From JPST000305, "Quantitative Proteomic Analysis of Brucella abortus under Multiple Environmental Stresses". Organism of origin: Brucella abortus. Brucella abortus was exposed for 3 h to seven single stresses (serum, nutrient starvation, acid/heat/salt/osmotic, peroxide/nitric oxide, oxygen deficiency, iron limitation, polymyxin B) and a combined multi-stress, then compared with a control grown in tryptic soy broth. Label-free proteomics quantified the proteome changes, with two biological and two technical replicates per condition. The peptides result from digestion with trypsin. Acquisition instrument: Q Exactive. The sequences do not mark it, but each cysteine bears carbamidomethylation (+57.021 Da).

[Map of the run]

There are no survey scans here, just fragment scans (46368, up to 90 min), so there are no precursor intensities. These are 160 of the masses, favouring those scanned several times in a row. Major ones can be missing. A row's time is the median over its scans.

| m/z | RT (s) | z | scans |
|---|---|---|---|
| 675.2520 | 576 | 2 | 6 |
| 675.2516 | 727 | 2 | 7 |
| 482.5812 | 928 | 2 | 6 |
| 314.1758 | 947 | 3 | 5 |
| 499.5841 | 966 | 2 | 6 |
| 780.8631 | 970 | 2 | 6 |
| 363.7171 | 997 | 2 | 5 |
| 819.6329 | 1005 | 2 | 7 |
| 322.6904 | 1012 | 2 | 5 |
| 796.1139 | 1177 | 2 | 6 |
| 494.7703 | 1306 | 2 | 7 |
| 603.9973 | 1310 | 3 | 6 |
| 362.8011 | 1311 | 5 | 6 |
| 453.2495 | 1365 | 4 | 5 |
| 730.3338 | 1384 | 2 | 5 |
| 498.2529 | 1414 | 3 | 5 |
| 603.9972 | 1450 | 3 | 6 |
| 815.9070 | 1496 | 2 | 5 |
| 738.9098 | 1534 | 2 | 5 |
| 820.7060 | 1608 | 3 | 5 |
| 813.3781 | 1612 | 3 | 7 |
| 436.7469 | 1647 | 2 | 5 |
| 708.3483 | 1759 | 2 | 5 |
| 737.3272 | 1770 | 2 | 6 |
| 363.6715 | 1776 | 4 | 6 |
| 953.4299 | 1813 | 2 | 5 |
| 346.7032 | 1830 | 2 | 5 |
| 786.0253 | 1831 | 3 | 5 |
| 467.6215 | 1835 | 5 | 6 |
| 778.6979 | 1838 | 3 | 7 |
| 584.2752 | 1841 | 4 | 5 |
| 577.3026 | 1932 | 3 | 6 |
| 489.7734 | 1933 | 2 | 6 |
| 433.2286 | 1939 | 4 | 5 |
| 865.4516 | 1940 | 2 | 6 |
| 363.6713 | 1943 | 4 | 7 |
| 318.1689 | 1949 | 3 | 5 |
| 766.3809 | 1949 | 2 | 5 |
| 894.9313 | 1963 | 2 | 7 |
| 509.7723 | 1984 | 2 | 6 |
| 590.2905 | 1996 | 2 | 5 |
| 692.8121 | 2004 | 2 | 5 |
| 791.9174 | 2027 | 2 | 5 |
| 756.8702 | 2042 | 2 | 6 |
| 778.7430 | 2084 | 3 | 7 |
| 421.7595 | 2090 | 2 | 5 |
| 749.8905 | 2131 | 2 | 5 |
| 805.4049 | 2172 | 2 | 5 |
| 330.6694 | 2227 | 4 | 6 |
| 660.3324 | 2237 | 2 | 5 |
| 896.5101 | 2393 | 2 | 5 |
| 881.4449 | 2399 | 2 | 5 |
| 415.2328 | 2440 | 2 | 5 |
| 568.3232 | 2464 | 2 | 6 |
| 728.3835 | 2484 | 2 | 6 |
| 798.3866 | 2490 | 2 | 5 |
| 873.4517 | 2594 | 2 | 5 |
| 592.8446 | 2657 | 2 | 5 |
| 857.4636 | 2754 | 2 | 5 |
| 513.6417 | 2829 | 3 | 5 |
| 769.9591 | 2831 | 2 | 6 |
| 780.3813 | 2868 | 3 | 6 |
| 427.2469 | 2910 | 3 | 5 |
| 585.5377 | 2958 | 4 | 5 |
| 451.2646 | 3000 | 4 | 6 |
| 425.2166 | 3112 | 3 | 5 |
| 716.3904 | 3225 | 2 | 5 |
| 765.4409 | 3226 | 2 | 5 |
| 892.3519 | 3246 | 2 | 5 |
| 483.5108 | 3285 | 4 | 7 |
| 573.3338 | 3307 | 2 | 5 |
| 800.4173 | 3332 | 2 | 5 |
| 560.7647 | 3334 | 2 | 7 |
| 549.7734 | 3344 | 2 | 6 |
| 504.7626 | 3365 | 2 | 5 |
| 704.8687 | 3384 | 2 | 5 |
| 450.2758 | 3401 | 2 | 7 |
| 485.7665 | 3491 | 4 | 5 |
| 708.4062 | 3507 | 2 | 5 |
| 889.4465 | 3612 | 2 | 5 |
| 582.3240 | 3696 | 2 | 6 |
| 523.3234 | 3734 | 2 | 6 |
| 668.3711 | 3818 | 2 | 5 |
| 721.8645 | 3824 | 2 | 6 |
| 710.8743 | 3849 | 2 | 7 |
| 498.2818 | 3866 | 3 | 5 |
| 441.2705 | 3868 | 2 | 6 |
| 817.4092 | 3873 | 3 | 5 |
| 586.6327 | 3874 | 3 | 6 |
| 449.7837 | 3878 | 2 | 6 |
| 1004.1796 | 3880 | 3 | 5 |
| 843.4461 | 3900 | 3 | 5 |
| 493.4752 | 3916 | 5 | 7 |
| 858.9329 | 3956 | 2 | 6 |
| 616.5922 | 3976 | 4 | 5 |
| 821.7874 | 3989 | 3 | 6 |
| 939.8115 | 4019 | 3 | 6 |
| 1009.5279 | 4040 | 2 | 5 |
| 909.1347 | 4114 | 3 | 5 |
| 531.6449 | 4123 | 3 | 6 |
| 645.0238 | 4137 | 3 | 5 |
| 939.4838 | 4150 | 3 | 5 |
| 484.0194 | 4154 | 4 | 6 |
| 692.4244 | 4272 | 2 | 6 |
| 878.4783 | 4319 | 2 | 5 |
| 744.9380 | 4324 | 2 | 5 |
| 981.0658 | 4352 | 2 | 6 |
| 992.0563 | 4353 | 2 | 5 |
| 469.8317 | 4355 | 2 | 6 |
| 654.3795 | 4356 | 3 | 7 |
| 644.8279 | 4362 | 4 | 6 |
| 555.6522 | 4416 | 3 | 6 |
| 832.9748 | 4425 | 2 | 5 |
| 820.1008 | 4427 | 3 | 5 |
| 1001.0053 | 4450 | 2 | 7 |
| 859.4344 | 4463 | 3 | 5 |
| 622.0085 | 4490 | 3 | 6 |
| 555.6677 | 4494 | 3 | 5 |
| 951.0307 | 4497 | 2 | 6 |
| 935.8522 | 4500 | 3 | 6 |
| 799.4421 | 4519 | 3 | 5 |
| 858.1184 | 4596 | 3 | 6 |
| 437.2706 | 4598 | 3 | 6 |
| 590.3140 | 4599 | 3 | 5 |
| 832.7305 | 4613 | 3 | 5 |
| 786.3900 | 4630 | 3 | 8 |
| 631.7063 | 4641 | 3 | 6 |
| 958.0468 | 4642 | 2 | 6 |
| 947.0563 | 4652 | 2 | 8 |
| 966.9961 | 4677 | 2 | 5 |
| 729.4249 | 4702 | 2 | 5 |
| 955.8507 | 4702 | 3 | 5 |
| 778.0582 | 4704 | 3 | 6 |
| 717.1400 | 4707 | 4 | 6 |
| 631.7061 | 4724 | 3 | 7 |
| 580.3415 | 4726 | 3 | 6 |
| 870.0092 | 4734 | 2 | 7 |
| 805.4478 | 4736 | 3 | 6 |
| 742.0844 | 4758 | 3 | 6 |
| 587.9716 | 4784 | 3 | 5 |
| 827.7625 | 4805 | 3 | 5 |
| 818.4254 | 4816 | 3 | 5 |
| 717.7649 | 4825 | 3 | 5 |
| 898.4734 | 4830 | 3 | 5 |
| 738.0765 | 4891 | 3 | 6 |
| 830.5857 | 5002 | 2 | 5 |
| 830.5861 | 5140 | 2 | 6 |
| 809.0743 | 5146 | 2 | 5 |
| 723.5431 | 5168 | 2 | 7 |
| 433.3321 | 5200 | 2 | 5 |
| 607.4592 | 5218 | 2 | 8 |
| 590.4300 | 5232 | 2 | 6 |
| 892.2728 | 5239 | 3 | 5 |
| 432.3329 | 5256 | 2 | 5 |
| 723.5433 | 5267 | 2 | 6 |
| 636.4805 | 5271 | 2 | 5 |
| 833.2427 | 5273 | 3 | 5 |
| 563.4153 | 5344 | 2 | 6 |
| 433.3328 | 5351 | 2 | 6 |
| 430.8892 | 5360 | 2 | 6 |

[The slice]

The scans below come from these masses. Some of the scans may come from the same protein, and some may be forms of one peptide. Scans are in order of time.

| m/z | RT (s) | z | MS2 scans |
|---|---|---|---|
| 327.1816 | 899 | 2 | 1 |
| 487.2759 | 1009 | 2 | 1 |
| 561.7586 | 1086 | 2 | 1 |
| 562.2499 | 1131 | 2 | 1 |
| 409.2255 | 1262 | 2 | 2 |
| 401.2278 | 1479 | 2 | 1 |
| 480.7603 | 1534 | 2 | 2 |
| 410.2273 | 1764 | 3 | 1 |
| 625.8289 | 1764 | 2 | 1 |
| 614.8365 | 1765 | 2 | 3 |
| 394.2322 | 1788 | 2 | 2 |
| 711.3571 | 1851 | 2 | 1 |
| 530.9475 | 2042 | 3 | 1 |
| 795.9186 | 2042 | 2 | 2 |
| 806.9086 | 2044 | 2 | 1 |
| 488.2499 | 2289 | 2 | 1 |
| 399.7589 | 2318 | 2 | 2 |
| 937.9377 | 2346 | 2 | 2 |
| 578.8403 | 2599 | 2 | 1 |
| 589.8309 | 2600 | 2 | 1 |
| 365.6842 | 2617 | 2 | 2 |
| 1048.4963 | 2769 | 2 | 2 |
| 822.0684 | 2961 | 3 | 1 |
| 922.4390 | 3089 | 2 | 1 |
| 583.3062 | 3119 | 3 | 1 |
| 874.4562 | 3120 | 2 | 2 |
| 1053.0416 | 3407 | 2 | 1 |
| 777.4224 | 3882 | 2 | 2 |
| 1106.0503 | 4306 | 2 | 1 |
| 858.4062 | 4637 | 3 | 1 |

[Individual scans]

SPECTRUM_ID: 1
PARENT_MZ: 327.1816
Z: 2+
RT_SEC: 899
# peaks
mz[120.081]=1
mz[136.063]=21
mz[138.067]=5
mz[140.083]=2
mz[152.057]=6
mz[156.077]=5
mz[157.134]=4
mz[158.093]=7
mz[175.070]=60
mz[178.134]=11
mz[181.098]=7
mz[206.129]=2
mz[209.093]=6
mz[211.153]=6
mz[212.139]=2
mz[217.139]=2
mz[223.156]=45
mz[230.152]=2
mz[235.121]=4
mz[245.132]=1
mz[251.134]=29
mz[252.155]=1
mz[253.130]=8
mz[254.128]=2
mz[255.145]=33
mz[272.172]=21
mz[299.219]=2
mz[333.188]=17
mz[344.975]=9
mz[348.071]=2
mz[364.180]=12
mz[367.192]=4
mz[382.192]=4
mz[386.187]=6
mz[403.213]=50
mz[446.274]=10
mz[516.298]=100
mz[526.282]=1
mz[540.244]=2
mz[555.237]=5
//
Assigned peaks: none made
Rank 1: not identified

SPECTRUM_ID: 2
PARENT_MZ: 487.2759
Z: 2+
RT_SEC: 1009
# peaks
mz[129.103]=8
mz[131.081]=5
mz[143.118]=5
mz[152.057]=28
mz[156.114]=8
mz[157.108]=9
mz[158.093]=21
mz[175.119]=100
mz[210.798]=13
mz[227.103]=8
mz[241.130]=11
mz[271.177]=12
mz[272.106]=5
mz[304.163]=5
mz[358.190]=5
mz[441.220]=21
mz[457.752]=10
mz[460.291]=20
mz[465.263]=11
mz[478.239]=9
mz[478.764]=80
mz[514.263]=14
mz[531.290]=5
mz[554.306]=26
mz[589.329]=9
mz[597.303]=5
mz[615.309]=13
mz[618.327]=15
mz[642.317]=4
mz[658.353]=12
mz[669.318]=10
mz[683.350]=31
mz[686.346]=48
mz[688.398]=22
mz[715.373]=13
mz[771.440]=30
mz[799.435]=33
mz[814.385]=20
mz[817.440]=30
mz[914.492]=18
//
Assigned peaks: y1 (175.119); y4 (460.291); y5 (589.329); y6 (688.398); y7 (817.440); b4 (514.263); b5 (615.309); b6 (686.346); b7 (799.435); y1-H2O (157.108); y1-NH3 (158.093); y2-NH3 (271.177); b5-H2O (597.303); b6-NH3 (669.318); a6 (658.353); a7 (771.440); precursor-NH3(2+) (478.764)
Rank 1: REVETALR
Confidence: almost certain
Source protein: Accessory factor UbiK family protein (BruAb1_1516, Q57BZ0)
Likely co-fragmented peptide: GTMELHER/2 at m/z 486.73, with y2 (304.163); y3 (441.220); y4 (554.306); y5 (683.350); y6 (814.385)

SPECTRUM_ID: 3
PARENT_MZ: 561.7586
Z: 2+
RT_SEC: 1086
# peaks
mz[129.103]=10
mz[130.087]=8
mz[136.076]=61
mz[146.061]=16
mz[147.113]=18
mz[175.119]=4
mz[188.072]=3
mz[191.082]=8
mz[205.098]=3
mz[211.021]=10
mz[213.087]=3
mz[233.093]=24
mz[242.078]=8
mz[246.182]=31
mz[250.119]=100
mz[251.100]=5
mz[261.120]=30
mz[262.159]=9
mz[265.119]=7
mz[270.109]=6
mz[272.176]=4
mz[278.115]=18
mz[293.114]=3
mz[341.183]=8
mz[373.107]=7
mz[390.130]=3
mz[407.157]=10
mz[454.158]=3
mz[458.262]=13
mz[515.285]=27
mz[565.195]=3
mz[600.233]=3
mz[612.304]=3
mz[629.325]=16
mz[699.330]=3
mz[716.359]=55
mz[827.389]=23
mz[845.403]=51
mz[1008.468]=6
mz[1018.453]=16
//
Assigned peaks: y1 (147.113); y2 (246.182); y4 (458.262); y5 (515.285); y6 (629.325); y7 (716.359); y8 (845.403); y9 (1008.468); b2 (278.115); b3 (407.157); y1-H2O (129.103); y1-NH3 (130.087); y6-NH3 (612.304); y7-NH3 (699.330); y8-H2O (827.389); b3-NH3 (390.130); a2 (250.119); int PD (213.087); int YE-CO (265.119); int GPD (270.109); int YE (293.114); immonium Y (136.076)
Rank 1: NYESNGPDVK
Confidence: almost certain
Source protein: DUF4167 domain-containing protein (BruAb1_1844, Q57B26)

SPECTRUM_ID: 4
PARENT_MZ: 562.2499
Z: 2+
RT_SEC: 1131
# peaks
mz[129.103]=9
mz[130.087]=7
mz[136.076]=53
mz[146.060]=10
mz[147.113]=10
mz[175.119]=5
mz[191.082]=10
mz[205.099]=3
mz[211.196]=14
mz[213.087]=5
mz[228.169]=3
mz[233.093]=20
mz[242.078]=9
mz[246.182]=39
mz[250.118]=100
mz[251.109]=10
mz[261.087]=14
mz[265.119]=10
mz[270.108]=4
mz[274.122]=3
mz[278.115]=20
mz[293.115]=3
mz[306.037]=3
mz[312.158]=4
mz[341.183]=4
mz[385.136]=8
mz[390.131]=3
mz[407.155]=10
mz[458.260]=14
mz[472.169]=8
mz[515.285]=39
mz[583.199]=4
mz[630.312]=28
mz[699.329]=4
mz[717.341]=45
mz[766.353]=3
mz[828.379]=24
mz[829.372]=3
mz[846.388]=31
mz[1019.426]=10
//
Compared with scan 3, this peptide measures about 0.98 Da heavier. Recurring here: scan 3's b2, b3, y1, y2, y4 and y5. Moved by the same mass: that scan's y6 to 630.312, y7 to 717.341, y8 to 846.388.
Assigned peaks: y1 (147.113); y2 (246.182); y4 (458.260); y5 (515.285); y6 (630.312); y7 (717.341); y8 (846.388); b2 (278.115); b3 (407.155); y1-H2O (129.103); y1-NH3 (130.087); y2-H2O (228.169); y7-H2O (699.329); y8-H2O (828.379); b2-NH3 (261.087); b3-NH3 (390.131); a2 (250.118); int PD (213.087); int YE-CO (265.119); int N[Deamidated]GP (270.108); int YE (293.115); int PDV (312.158); int N[Deamidated]GPD (385.136); immonium Y (136.076)
Rank 1: NYESN[Deamidated]GPDVK
Confidence: almost certain
Source protein: DUF4167 domain-containing protein (BruAb1_1844, Q57B26)

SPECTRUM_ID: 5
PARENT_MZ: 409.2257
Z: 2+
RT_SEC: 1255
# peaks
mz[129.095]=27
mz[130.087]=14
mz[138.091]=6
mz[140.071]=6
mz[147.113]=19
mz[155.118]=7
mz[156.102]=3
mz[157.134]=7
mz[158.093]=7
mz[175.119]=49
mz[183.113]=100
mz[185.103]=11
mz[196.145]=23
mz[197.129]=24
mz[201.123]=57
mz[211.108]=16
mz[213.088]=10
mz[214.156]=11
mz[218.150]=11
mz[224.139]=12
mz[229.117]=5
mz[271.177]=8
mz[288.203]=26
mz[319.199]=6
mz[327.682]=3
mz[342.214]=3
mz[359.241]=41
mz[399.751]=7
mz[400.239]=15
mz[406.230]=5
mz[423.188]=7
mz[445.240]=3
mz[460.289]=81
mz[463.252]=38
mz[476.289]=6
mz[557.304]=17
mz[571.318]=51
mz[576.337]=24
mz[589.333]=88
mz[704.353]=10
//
Compared with scan 2, the neutral mass is about 156.10 Da lighter. Shared peaks include scan 2's y1, y4 and y5.
Assigned peaks: y1 (175.119); y2 (288.203); y3 (359.241); y4 (460.289); y5 (589.333); b2 (229.117); y1-NH3 (158.093); y2-NH3 (271.177); y3-NH3 (342.214); y5-H2O (571.318); b2-H2O (211.108); a2 (201.123)
Rank 1: EVETALR
Confidence: almost certain
Source protein: Accessory factor UbiK family protein (BruAb1_1516, Q57BZ0)

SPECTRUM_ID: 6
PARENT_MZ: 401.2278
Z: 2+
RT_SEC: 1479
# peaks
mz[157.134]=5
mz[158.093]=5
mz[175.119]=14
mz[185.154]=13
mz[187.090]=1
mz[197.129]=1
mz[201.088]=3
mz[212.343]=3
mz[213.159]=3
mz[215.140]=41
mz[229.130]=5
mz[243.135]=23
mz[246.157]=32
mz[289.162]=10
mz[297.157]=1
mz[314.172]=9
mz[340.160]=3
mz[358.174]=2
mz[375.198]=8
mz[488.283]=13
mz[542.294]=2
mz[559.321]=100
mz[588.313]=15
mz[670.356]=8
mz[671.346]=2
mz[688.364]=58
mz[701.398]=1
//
Assigned peaks: y1 (175.119); y2 (246.157); y3 (375.198); y4 (488.283); y5 (559.321); y6 (688.364); b2 (243.135); b3 (314.172); y1-NH3 (158.093); y2-NH3 (229.130); y3-NH3 (358.174); y5-NH3 (542.294); y6-H2O (670.356); a2 (215.140); int EA (201.088)
Rank 1: IEALEAR
Confidence: almost certain
Source protein: Accessory factor UbiK family protein (BruAb1_1516, Q57BZ0)

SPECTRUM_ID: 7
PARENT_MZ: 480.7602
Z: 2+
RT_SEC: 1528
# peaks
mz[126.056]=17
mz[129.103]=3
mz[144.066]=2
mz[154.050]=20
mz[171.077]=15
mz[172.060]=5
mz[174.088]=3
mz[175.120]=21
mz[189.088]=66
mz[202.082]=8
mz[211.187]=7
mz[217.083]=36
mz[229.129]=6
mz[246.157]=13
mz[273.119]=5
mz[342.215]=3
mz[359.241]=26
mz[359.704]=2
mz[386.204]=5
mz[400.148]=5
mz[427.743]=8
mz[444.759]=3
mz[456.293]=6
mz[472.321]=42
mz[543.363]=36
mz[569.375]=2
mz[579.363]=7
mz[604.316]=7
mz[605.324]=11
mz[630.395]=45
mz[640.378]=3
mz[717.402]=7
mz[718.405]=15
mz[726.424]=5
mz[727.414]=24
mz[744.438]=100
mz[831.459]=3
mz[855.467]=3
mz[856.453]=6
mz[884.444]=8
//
Assigned peaks: y1 (175.120); y2 (246.157); y3 (359.241); y4 (472.321); y5 (543.363); y6 (630.395); y7 (744.438); b2 (217.083); y2-NH3 (229.129); y3-NH3 (342.215); y7-H2O (726.424); y7-NH3 (727.414); y8-H2O (855.467); y8-NH3 (856.453); b4-H2O (400.148); a2 (189.088); int NS-CO (174.088); int NS (202.082); int NSA (273.119); int NSAL (386.204)
Rank 1: SENSALLAR
Confidence: almost certain
Source protein: Accessory factor UbiK family protein (BruAb1_1516, Q57BZ0)

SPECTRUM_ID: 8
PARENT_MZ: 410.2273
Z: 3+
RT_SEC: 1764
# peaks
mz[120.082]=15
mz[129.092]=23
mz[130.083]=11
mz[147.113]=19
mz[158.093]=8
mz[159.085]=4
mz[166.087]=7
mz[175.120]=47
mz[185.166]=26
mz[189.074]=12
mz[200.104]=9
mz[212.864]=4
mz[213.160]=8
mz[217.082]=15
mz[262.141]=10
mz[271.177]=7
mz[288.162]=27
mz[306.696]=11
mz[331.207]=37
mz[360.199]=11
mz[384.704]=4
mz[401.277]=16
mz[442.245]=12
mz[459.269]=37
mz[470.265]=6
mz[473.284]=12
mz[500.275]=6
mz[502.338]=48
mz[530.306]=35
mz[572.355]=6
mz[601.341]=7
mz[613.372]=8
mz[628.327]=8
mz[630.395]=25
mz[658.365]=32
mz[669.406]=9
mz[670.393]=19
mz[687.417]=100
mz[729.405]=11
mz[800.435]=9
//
Assigned peaks: y1 (175.120); y3 (331.207); y4 (459.269); y5 (530.306); y6 (601.341); y7 (658.365); y8 (729.405); y9 (800.435); b2 (213.160); b5 (500.275); b7 (628.327); y1-NH3 (158.093); y4-NH3 (442.245); a2 (185.166); int AAG (200.104)
Rank 1: LVTDAAGAAQGVR
Confidence: almost certain
Source protein: Accessory factor UbiK family protein (BruAb1_1516, Q57BZ0)

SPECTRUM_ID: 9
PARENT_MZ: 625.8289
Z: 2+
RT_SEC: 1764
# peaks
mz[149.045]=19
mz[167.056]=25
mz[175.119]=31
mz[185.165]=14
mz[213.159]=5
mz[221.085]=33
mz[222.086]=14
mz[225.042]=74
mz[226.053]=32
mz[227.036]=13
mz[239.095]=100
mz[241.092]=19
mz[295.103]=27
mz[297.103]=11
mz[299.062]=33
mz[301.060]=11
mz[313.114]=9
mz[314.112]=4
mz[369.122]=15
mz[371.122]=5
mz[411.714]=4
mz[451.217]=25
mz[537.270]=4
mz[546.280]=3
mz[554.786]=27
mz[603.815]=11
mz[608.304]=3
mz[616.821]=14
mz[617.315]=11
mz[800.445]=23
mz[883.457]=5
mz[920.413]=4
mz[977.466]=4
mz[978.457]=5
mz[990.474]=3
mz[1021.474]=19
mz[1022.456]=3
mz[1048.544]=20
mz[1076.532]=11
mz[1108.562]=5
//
Assigned peaks: none made
Rank 1: no reliable match

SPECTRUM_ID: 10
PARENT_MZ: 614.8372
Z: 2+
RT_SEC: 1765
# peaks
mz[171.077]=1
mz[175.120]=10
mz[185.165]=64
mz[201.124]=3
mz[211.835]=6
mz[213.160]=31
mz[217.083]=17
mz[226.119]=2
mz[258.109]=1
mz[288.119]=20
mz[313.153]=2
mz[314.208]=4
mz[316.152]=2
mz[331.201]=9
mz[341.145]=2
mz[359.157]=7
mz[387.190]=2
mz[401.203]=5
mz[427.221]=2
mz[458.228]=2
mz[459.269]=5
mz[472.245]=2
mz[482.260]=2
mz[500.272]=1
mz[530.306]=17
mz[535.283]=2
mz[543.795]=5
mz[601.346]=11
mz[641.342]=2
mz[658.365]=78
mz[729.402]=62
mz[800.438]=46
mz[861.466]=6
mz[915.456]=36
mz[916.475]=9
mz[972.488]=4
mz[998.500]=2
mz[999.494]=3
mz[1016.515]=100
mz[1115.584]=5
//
Same neutral mass as scan 8, in a different charge state and at about the same time. Shared peaks include that scan's b5, y1, y4, y5, y6, y7, y8 and y9.
Assigned peaks: y1 (175.120); y4 (459.269); y5 (530.306); y6 (601.346); y7 (658.365); y8 (729.402); y9 (800.438); y11 (1016.515); y12 (1115.584); b2 (213.160); b3 (314.208); b5 (500.272); y7-NH3 (641.342); y11-H2O (998.500); y11-NH3 (999.494); b5-H2O (482.260); a2 (185.165); int VT (201.124); int TD (217.083); int DAA (258.109); int TDA (288.119); int VTD (316.152); int TDAA (359.157); int VTDA (387.190)
Rank 1: LVTDAAGAAQGVR
Confidence: almost certain
Source protein: Accessory factor UbiK family protein (BruAb1_1516, Q57BZ0)

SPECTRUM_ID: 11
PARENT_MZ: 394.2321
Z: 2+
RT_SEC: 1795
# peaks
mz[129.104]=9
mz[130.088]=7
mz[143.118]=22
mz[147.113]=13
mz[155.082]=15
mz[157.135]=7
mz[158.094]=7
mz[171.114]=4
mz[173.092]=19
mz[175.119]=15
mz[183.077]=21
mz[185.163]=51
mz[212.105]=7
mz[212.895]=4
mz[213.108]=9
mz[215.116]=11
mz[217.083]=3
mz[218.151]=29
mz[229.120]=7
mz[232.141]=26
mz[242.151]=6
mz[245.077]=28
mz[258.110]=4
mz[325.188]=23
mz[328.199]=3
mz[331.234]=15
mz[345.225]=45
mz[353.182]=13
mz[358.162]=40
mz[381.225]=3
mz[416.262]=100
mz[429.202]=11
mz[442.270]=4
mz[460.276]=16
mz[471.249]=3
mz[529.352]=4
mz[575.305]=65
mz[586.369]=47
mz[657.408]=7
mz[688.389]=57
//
Assigned peaks: y1 (147.113); y2 (218.151); y3 (331.234); y4 (460.276); y5 (575.305); y6 (688.389); y1-H2O (129.104); y1-NH3 (130.088); y4-H2O (442.270); a2 (185.163); int LDE (358.162); int DELA (429.202); int LDEL (471.249)
Rank 1: VLDELAK
Confidence: almost certain
Source protein: Accessory factor UbiK family protein (BruAb1_1516, Q57BZ0)
Likely co-fragmented peptide: EAGLALGR/2 at m/z 393.73, with y1 (175.119); y2 (232.141); b3 (258.110); y3 (345.225); y4 (416.262); y6 (586.369); y7 (657.408)

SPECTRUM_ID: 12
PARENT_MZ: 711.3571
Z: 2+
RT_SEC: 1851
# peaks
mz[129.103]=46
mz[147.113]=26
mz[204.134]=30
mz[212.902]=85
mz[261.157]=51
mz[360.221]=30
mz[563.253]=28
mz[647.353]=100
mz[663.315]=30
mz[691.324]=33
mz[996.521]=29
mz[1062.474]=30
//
Assigned peaks: y1 (147.113); y5 (647.353); y1-H2O (129.103)
Rank 1: KQGMACVYISHK
Confidence: about even
Source protein: Xylose import ATP-binding protein XylG (xylG, Q576H3), if the peptide is right

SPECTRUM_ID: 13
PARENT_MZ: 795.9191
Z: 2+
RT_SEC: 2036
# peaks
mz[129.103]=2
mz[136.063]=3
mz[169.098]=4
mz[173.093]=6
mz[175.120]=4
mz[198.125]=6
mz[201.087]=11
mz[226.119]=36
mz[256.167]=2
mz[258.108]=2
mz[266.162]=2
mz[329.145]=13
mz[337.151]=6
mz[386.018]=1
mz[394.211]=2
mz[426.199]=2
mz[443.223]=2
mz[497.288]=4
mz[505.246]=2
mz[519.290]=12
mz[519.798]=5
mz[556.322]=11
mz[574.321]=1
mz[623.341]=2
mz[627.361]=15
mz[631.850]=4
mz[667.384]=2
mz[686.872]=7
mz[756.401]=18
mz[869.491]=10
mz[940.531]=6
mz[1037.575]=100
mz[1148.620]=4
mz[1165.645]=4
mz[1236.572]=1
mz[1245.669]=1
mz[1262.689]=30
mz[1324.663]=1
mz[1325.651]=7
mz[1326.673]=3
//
Assigned peaks: y1 (175.120); y6 (556.322); y7 (627.361); y8 (756.401); y9 (869.491); y10 (940.531); y11 (1037.575); y11(2+) (519.290); y12 (1165.645); y13 (1262.689); y13(2+) (631.850); b2 (201.087); b3 (329.145); b4 (426.199); y12-NH3 (1148.620); y12-H2O(2+) (574.321); y13-NH3 (1245.669); y13-NH3(2+) (623.341); y14-H2O(2+) (686.872); a2 (173.093); int PA (169.098); int QP-CO (198.125); int QP (226.119); int EQ (258.108); int PQPA (394.211)
Rank 1: AEQPQPAIEAPAAAAR
Confidence: almost certain
Source protein: DUF4167 domain-containing protein (BruAb1_1844, Q57B26)

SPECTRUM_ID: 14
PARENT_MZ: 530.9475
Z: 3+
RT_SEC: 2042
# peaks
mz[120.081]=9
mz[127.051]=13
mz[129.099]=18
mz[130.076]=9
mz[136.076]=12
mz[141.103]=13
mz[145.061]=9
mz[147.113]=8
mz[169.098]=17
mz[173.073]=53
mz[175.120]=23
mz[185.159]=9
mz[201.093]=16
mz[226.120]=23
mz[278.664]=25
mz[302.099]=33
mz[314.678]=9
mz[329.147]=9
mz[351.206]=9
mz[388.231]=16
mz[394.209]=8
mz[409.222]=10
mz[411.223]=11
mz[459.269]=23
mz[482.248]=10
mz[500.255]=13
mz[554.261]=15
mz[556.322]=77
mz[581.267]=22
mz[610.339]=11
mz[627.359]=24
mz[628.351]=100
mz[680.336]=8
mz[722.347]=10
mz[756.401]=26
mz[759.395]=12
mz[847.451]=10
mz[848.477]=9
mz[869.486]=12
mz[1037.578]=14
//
Same neutral mass as scan 13, at another charge and at about the same time. Recurring here: that scan's b3, y1, y6, y7, y8, y9 and y11.
Assigned peaks: y1 (175.120); y4 (388.231); y5 (459.269); y6 (556.322); y6(2+) (278.664); y7 (627.359); y8 (756.401); y9 (869.486); y11 (1037.578); b3 (329.147); b5 (554.261); b7 (722.347); y7-NH3 (610.339); int PQPA (394.209); int PAIE (411.223)
Rank 1: AEQPQPAIEAPAAAAR
Confidence: almost certain
Source protein: DUF4167 domain-containing protein (BruAb1_1844, Q57B26)

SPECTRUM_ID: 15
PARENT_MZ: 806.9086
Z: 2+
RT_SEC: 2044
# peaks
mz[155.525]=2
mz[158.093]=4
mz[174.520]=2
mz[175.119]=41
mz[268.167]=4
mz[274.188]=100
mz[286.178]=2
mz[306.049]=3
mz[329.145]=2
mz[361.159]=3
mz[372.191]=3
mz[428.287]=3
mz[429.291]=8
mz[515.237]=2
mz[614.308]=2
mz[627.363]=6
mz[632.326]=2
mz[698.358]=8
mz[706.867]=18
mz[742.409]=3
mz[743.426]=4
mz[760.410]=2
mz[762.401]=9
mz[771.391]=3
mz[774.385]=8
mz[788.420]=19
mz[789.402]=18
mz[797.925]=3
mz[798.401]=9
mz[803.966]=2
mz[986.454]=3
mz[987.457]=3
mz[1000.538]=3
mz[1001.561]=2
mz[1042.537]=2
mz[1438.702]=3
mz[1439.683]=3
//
Assigned peaks: y1 (175.119); y7 (627.363); y14(2+) (706.867); y15(2+) (771.391); b3 (329.145); b9 (986.454); b15 (1438.702); y1-NH3 (158.093); y11-NH3 (1042.537); y14-NH3(2+) (698.358); precursor-NH3(2+) (798.401); b9 iso1 (987.457)
Rank 1: AEQPQPAIEAPAAAAR + a sodium ion in place of a proton (+21.982 Da) (site open)
Confidence: less likely
Source protein: DUF4167 domain-containing protein (BruAb1_1844, Q57B26), if the peptide is right

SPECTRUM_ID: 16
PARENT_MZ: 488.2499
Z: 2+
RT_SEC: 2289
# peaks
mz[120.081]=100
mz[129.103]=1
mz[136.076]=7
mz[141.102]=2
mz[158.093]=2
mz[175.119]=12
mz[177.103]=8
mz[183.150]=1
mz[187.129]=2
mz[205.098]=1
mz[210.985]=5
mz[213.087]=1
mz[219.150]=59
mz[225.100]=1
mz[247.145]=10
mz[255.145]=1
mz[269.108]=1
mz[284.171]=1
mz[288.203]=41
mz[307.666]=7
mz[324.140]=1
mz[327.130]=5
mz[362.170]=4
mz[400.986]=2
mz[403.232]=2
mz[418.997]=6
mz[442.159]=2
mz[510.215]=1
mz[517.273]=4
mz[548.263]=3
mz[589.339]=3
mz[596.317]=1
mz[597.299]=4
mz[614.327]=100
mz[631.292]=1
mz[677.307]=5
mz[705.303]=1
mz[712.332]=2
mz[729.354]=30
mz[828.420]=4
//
Assigned peaks: y1 (175.119); y2 (288.203); y3 (403.232); y4 (517.273); y5 (614.327); y5(2+) (307.666); y6 (729.354); y7 (828.420); b2 (247.145); b3 (362.170); y1-NH3 (158.093); y5-H2O (596.317); y5-NH3 (597.299); y6-NH3 (712.332); a2 (219.150); int DP (213.087); int DPN (327.130); int DPND (442.159); immonium F (120.081)
Rank 1: FVDPNDLR
Confidence: almost certain
Source protein: (S)-ureidoglycine aminohydrolase (BruAb1_0372, Q57F14)

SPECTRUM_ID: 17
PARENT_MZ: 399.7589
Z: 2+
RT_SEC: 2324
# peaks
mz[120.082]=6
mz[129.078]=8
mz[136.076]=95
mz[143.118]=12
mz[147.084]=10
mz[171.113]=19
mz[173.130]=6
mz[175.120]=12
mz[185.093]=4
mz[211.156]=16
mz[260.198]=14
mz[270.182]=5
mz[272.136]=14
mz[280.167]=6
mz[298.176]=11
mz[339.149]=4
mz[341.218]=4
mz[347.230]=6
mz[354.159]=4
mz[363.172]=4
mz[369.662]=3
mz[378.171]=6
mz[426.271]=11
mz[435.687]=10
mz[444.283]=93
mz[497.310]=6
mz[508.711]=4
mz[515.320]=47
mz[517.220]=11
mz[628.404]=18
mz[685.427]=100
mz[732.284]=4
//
Assigned peaks: y4 (444.283); y6 (628.404); b2 (171.113); y4-H2O (426.271); y5-H2O(2+) (270.182); a2 (143.118); int TPV-H2O (280.167); int TPV (298.176)
Rank 1: GIALTPVK
Confidence: more likely than not
Runners-up: GILATPVK [less likely]
The peaks leave doubt about the order of one residue pair.
Source protein: Xanthine dehydrogenase (BruAb1_0376, Q57F10), if the peptide is right

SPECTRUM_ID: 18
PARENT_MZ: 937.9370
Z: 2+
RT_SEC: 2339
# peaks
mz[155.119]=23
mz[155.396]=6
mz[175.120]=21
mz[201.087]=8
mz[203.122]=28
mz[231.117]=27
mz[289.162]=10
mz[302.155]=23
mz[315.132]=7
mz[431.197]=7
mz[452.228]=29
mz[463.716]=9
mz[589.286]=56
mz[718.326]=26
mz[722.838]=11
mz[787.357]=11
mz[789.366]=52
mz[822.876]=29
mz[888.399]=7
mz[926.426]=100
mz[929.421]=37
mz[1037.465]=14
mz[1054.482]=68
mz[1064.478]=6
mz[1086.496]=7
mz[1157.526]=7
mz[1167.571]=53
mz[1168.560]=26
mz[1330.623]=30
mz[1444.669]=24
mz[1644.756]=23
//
Assigned peaks: y1 (175.120); y2 (289.162); y3 (452.228); y4 (589.286); y5 (718.326); y6 (789.366); y7 (926.426); y7(2+) (463.716); y8 (1054.482); y9 (1167.571); y10 (1330.623); y11 (1444.669); y11(2+) (722.838); y12(2+) (787.357); y13 (1644.756); y13(2+) (822.876); y14(2+) (888.399); b2 (231.117); b3 (302.155); b4 (431.197); b9 (1086.496); b10 (1157.526); y8-NH3 (1037.465); a2 (203.122); precursor-NH3(2+) (929.421); int AE (201.087); int AEN (315.132)
Rank 1: VMAENYLQHAEHYNR
Confidence: almost certain
Source protein: DUF4167 domain-containing protein (BruAb1_1844, Q57B26)

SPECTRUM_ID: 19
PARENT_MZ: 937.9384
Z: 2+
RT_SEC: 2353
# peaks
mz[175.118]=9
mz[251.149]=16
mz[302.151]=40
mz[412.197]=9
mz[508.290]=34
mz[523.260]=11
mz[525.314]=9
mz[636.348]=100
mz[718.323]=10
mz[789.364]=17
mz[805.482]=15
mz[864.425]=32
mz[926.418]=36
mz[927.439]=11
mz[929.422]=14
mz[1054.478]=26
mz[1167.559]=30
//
The same precursor as scan 18 and at about the same time. The peaks in common include scan 18's b3, y1, y5, y6, y7, y8 and y9.
Assigned peaks: y1 (175.118); y5 (718.323); y6 (789.364); y7 (926.418); y8 (1054.478); y9 (1167.559); b3 (302.151); precursor-NH3(2+) (929.422)
Rank 1: VMAENYLQHAEHYNR
Confidence: almost certain
Source protein: DUF4167 domain-containing protein (BruAb1_1844, Q57B26)

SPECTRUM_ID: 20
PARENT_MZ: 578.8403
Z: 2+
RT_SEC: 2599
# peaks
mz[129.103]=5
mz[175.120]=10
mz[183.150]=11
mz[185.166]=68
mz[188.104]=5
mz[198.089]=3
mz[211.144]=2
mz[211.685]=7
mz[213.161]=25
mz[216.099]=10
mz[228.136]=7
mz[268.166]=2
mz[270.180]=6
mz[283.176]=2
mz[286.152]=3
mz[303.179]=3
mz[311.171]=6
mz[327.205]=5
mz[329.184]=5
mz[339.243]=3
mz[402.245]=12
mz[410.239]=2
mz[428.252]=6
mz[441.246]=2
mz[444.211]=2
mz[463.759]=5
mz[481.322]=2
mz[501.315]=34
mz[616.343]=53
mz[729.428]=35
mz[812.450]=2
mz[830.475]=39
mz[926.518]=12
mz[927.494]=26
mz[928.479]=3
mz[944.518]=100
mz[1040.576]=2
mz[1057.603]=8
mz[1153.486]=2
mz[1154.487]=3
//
Assigned peaks: y1 (175.120); y2 (303.179); y3 (402.245); y4 (501.315); y5 (616.343); y6 (729.428); y7 (830.475); y8 (944.518); y9 (1057.603); b2 (213.161); b3 (327.205); b4 (428.252); y2-NH3 (286.152); y8-NH3 (927.494); y8-H2O(2+) (463.759); y9-NH3 (1040.576); b4-H2O (410.239); a2 (185.166); int NT-CO (188.104); int NT-H2O (198.089); int NT (216.099); int LN (228.136); int LNT-H2O (311.171); int LNT (329.184); int NTLD (444.211)
Rank 1: VLNTLDVVQR
Confidence: almost certain
Source protein: Accessory factor UbiK family protein (BruAb1_1516, Q57BZ0)

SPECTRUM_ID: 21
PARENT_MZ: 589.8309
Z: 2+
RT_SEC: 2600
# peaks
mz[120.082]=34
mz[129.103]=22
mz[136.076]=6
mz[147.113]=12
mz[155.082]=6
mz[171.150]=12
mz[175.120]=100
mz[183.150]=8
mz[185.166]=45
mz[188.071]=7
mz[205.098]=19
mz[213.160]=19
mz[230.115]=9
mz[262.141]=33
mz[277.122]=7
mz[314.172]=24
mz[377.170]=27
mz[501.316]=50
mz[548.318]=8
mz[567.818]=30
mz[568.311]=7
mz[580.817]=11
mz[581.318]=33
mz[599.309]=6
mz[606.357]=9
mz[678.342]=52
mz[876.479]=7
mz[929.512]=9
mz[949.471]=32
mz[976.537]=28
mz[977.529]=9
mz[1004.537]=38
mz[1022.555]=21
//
Assigned peaks: none made
Rank 1: no confident match

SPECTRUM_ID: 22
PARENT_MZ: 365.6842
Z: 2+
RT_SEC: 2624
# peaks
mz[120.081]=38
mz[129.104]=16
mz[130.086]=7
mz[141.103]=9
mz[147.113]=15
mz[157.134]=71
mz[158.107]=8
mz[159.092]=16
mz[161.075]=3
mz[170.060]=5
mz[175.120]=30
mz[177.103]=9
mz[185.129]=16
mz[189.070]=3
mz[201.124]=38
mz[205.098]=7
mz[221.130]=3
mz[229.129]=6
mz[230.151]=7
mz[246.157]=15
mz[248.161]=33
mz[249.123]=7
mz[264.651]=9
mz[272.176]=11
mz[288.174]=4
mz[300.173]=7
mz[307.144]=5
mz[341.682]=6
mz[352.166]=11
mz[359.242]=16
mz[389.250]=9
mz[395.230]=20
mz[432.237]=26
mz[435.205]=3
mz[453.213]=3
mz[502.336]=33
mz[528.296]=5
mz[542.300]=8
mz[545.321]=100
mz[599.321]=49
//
Assigned peaks: none made
Rank 1: unassigned

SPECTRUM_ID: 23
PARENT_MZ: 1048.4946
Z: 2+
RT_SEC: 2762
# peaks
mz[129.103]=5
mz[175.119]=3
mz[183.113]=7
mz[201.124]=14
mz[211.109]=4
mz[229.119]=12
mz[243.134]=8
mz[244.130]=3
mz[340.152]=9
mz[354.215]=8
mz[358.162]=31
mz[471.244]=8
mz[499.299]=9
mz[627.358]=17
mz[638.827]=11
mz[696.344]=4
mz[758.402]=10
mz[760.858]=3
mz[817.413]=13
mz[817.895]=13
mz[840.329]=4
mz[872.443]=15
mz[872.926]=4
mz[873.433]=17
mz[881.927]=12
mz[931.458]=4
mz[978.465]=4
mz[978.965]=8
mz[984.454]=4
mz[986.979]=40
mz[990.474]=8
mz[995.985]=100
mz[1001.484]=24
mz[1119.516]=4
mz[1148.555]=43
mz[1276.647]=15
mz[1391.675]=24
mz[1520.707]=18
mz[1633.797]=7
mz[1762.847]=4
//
Assigned peaks: none made
Rank 1: unknown

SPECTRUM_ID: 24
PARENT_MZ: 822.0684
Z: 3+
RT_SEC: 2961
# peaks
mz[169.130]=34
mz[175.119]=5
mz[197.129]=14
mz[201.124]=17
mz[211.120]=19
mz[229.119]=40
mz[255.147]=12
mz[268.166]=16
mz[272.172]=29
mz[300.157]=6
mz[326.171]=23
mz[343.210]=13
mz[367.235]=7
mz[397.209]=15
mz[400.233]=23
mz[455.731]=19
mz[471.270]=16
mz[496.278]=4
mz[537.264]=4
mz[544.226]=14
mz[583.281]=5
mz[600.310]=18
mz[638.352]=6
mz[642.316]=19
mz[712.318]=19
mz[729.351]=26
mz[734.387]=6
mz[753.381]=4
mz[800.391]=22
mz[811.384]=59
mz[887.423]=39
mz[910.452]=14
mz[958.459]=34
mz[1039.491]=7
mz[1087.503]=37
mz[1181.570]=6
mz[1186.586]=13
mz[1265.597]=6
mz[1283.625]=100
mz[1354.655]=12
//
Assigned peaks: y1 (175.119); y2 (272.172); y3 (343.210); y4 (400.233); y5 (471.270); y6 (600.310); y7 (729.351); y8 (800.391); y9 (887.423); y10 (958.459); y11 (1087.503); y13 (1283.625); y13(2+) (642.316); y14 (1354.655); b2 (229.119); b5 (544.226); b7 (712.318); b8 (811.384); b9 (910.452); b10 (1039.491); b12 (1181.570); y2-NH3 (255.147); y6-NH3 (583.281); a2 (201.124); int PV (197.129); int PAV (268.166); int VEA (300.157); int PVE (326.171); int PAVV (367.235); int APVE (397.209); int PAVVE (496.278)
Rank 1: VEEADPAVVEAAPVEASAEEAGAPR
Confidence: almost certain
Source protein: DUF4167 domain-containing protein (BruAb1_1844, Q57B26)

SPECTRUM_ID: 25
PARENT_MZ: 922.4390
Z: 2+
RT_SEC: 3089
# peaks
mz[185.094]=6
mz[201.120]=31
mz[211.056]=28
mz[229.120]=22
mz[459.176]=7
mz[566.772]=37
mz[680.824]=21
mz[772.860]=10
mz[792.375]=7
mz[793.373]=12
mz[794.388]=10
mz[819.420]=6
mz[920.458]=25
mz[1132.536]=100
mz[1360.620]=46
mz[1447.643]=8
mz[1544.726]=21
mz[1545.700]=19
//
Assigned peaks: y8 (819.420); y9 (920.458); y11 (1132.536); y11(2+) (566.772); y13 (1360.620); y13(2+) (680.824); y14 (1447.643); y15 (1544.726); y15(2+) (772.860); b2 (229.120); a2 (201.120); int PS (185.094)
Rank 1: DIAPSPMPDTGGAWATTR
Confidence: highly likely
Source protein: (S)-ureidoglycine aminohydrolase (BruAb1_0372, Q57F14)

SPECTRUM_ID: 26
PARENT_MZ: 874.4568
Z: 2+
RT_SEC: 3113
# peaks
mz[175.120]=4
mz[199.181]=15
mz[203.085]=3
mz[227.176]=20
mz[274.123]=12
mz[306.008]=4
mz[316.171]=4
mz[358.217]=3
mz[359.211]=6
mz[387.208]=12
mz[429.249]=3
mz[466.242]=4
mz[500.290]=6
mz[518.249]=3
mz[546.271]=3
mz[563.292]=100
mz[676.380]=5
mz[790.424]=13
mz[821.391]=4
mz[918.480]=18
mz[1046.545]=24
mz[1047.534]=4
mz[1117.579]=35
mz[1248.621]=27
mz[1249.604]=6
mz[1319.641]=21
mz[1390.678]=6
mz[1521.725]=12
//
Assigned peaks: y1 (175.120); y3 (466.242); y4 (563.292); y5 (676.380); y6 (790.424); y7 (918.480); y8 (1046.545); y9 (1117.579); y10 (1248.621); y11 (1319.641); y12 (1390.678); y13 (1521.725); b2 (227.176); b3 (358.217); b4 (429.249); b5 (500.290); y4-NH3 (546.271); a2 (199.181); int MA (203.085); int MAA (274.123); int IMA (316.171); int IMAA (387.208)
Rank 1: IIMAAMAQQNIPYQR
Confidence: almost certain
Source protein: DUF4167 domain-containing protein (BruAb1_1844, Q57B26)

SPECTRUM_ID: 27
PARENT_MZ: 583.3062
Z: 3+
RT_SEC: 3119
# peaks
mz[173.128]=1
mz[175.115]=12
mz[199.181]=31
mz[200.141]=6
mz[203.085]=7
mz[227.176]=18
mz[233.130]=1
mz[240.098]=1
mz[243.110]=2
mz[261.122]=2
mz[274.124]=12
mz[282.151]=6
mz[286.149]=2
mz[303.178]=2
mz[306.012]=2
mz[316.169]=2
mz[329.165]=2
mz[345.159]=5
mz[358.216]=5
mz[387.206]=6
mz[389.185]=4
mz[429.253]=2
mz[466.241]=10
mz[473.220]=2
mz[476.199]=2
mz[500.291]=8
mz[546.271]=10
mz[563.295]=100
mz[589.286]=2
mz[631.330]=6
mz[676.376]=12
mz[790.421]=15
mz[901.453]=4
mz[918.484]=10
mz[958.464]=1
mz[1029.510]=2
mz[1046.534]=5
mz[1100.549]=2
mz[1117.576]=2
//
Same neutral mass as scan 26, in a different charge state and at about the same time. Recurring here: scan 26's b5, y3, y4, y5, y6, y7, y8 and y9.
Assigned peaks: y2 (303.178); y3 (466.241); y4 (563.295); y4(2+) (282.151); y5 (676.376); y6 (790.421); y7 (918.484); y8 (1046.534); y9 (1117.576); b2 (227.176); b3 (358.216); b4 (429.253); b5 (500.291); b6 (631.330); y2-NH3 (286.149); y4-NH3 (546.271); y6-NH3(2+) (387.206); y7-NH3 (901.453); y8-NH3 (1029.510); y9-NH3 (1100.549); a2 (199.181); int MA (203.085); int PY-CO (233.130); int QN (243.110); int PY (261.122); int MAA (274.124); int IMA (316.169); int AAMA (345.159); int PYQ (389.185)
Rank 1: IIMAAMAQQNIPYQR
Confidence: almost certain
Source protein: DUF4167 domain-containing protein (BruAb1_1844, Q57B26)

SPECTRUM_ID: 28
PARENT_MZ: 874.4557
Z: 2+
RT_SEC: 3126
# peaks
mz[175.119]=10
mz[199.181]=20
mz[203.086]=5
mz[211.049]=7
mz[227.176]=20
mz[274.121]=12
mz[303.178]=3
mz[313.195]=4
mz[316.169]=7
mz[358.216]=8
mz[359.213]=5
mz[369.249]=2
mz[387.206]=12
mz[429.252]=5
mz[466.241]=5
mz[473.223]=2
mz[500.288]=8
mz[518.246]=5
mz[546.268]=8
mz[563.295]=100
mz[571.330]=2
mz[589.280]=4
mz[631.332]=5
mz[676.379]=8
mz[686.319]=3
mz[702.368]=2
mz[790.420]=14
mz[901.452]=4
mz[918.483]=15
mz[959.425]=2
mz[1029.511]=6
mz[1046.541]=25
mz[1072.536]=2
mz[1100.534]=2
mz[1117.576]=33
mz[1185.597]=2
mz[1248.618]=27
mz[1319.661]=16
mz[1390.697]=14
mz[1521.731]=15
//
Same neutral mass as scan 27, at another charge and at about the same time. The peaks in common include scan 27's y2, y3, y4, y5, y6, y7, y8 and y9.
Assigned peaks: y1 (175.119); y2 (303.178); y3 (466.241); y4 (563.295); y5 (676.379); y6 (790.420); y7 (918.483); y8 (1046.541); y9 (1117.576); y10 (1248.618); y11 (1319.661); y12 (1390.697); y13 (1521.731); b2 (227.176); b3 (358.216); b4 (429.252); b5 (500.288); b6 (631.332); b7 (702.368); b10 (1072.536); y4-NH3 (546.268); y7-NH3 (901.452); y8-NH3 (1029.511); a2 (199.181); int MA (203.086); int MAA (274.121); int IMA (316.169); int IMAA (387.206)
Rank 1: IIMAAMAQQNIPYQR
Confidence: almost certain
Source protein: DUF4167 domain-containing protein (BruAb1_1844, Q57B26)

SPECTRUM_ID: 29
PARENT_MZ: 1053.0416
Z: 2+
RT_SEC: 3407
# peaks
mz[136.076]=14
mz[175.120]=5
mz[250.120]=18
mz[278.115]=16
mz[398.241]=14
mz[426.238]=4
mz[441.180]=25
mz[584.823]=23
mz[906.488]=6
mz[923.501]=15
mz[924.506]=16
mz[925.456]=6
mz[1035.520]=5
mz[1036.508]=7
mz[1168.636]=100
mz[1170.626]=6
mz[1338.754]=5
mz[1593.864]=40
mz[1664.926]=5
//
Assigned peaks: y1 (175.120); y10 (1168.636); y10(2+) (584.823); y12 (1338.754); y15 (1593.864); y16 (1664.926); b2 (278.115); b3 (441.180); a2 (250.120); int PTGGL (426.238); immonium Y (136.076)
Rank 1: NYYAPTGGLPPQTQLLTDR
Confidence: highly likely
Source protein: (S)-ureidoglycine aminohydrolase (BruAb1_0372, Q57F14)

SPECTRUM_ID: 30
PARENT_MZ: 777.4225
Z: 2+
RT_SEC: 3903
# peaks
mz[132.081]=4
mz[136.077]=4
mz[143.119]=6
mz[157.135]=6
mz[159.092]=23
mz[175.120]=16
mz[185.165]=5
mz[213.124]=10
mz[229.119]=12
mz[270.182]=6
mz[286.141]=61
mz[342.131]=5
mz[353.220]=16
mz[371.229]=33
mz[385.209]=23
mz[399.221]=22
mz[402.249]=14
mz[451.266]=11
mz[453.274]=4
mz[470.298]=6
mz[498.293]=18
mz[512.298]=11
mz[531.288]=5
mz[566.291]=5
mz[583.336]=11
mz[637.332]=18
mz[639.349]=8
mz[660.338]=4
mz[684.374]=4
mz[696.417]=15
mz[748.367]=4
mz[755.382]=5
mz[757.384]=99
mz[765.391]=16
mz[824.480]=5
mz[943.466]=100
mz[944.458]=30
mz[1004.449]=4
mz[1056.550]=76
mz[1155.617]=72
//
Assigned peaks: none made
Rank 1: no peptide assigned

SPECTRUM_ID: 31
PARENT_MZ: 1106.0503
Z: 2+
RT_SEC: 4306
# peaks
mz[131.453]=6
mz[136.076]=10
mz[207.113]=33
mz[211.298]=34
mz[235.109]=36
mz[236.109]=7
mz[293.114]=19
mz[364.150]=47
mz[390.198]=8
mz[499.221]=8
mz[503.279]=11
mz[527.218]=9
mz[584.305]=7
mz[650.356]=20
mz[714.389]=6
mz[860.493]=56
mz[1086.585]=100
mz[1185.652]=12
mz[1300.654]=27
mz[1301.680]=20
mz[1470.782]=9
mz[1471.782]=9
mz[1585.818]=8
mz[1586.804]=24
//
Assigned peaks: y3 (390.198); y4 (503.279); y5 (650.356); y7 (860.493); y9 (1086.585); y10 (1185.652); y11 (1300.654); y13 (1470.782); y14 (1585.818); b2 (235.109); b3 (364.150); b4 (527.218); a2 (207.113); a4 (499.221); int YE (293.114); int PEPLF (584.305); immonium Y (136.076); b2 iso1 (236.109); y13 iso1 (1471.782)
Rank 1: AYEYVDGLDVPEPLFLNEK
Confidence: almost certain
Source protein: (S)-ureidoglycine aminohydrolase (BruAb1_0372, Q57F14)

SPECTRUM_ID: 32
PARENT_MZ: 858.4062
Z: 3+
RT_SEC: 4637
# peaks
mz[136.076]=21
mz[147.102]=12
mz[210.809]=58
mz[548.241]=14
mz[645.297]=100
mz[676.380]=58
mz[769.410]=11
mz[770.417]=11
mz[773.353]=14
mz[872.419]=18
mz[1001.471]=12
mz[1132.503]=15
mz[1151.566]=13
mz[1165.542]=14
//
Assigned peaks: y6 (548.241); y7 (645.297); y8 (773.353); y9 (872.419); y10 (1001.471); y11 (1132.503); b11 (1165.542); immonium Y (136.076)
Rank 1: PLSGFAETFSQYIMEVQPGGGSDR
Confidence: highly likely
Source protein: (S)-ureidoglycine aminohydrolase (BruAb1_0372, Q57F14)

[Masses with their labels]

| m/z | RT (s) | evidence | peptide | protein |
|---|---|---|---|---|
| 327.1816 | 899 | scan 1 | unknown | - |
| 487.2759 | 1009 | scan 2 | REVETALR | Accessory factor UbiK family protein (Q57BZ0) |
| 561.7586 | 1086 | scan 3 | NYESNGPDVK | DUF4167 domain-containing protein (Q57B26) |
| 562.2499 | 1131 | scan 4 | NYESN[Deamidated]GPDVK | DUF4167 domain-containing protein (Q57B26) |
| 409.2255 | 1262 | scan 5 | EVETALR | Accessory factor UbiK family protein (Q57BZ0) |
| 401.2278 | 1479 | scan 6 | IEALEAR | Accessory factor UbiK family protein (Q57BZ0) |
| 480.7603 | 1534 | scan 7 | SENSALLAR | Accessory factor UbiK family protein (Q57BZ0) |
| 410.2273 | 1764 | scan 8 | LVTDAAGAAQGVR | Accessory factor UbiK family protein (Q57BZ0) |
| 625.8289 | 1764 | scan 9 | unknown | - |
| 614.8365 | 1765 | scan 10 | LVTDAAGAAQGVR | Accessory factor UbiK family protein (Q57BZ0) |
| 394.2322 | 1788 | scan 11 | VLDELAK | Accessory factor UbiK family protein (Q57BZ0) |
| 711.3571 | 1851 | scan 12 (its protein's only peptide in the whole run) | KQGMACVYISHK (uncertain) | xylG, if the peptide is right (rests on one peptide) |
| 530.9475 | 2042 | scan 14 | AEQPQPAIEAPAAAAR | DUF4167 domain-containing protein (Q57B26) |
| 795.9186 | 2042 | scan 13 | AEQPQPAIEAPAAAAR | DUF4167 domain-containing protein (Q57B26) |
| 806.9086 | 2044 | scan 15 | AEQPQPAIEAPAAAAR, carrying a sodium ion in place of a proton (+21.982 Da) at an undetermined site (only a guess) | DUF4167 domain-containing protein (Q57B26), if the peptide is right |
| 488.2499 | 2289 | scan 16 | FVDPNDLR | (S)-ureidoglycine aminohydrolase (Q57F14) |
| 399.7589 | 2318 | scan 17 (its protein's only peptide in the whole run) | GIALTPVK (uncertain) | Xanthine dehydrogenase (Q57F10), if the peptide is right (rests on one peptide) |
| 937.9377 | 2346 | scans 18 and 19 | VMAENYLQHAEHYNR | DUF4167 domain-containing protein (Q57B26) |
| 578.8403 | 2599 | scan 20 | VLNTLDVVQR | Accessory factor UbiK family protein (Q57BZ0) |
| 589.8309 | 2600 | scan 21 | unknown | - |
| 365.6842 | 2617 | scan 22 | unknown | - |
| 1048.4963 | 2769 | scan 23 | unknown | - |
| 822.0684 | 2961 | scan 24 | VEEADPAVVEAAPVEASAEEAGAPR | DUF4167 domain-containing protein (Q57B26) |
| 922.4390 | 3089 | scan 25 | DIAPSPMPDTGGAWATTR | (S)-ureidoglycine aminohydrolase (Q57F14) |
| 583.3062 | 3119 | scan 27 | IIMAAMAQQNIPYQR | DUF4167 domain-containing protein (Q57B26) |
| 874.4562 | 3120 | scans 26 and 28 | IIMAAMAQQNIPYQR | DUF4167 domain-containing protein (Q57B26) |
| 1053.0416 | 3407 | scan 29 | NYYAPTGGLPPQTQLLTDR | (S)-ureidoglycine aminohydrolase (Q57F14) |
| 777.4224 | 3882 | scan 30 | unknown | - |
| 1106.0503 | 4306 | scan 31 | AYEYVDGLDVPEPLFLNEK | (S)-ureidoglycine aminohydrolase (Q57F14) |
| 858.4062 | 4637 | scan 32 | PLSGFAETFSQYIMEVQPGGGSDR | (S)-ureidoglycine aminohydrolase (Q57F14) |

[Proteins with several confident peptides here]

- Scans 2, 5, 6, 7, 8, 10, 11 and 20: 7 peptides of Accessory factor UbiK family protein (BruAb1_1516, Q57BZ0). These scans cover residues 8-35, 41-50 and 65-80 of its 106 residues.
- Scans 3, 4, 13, 14, 18, 19, 24, 26, 27 and 28: 5 peptides of DUF4167 domain-containing protein (BruAb1_1844, Q57B26). These scans cover residues 22-31, 57-86 and 181-221 of its 252 residues. Scan 15 may belong here too.
- Scans 16, 25, 29, 31 and 32: 5 peptides of (S)-ureidoglycine aminohydrolase (BruAb1_0372, Q57F14). These scans cover residues 4-22, 59-82 and 143-187 of its 272 residues.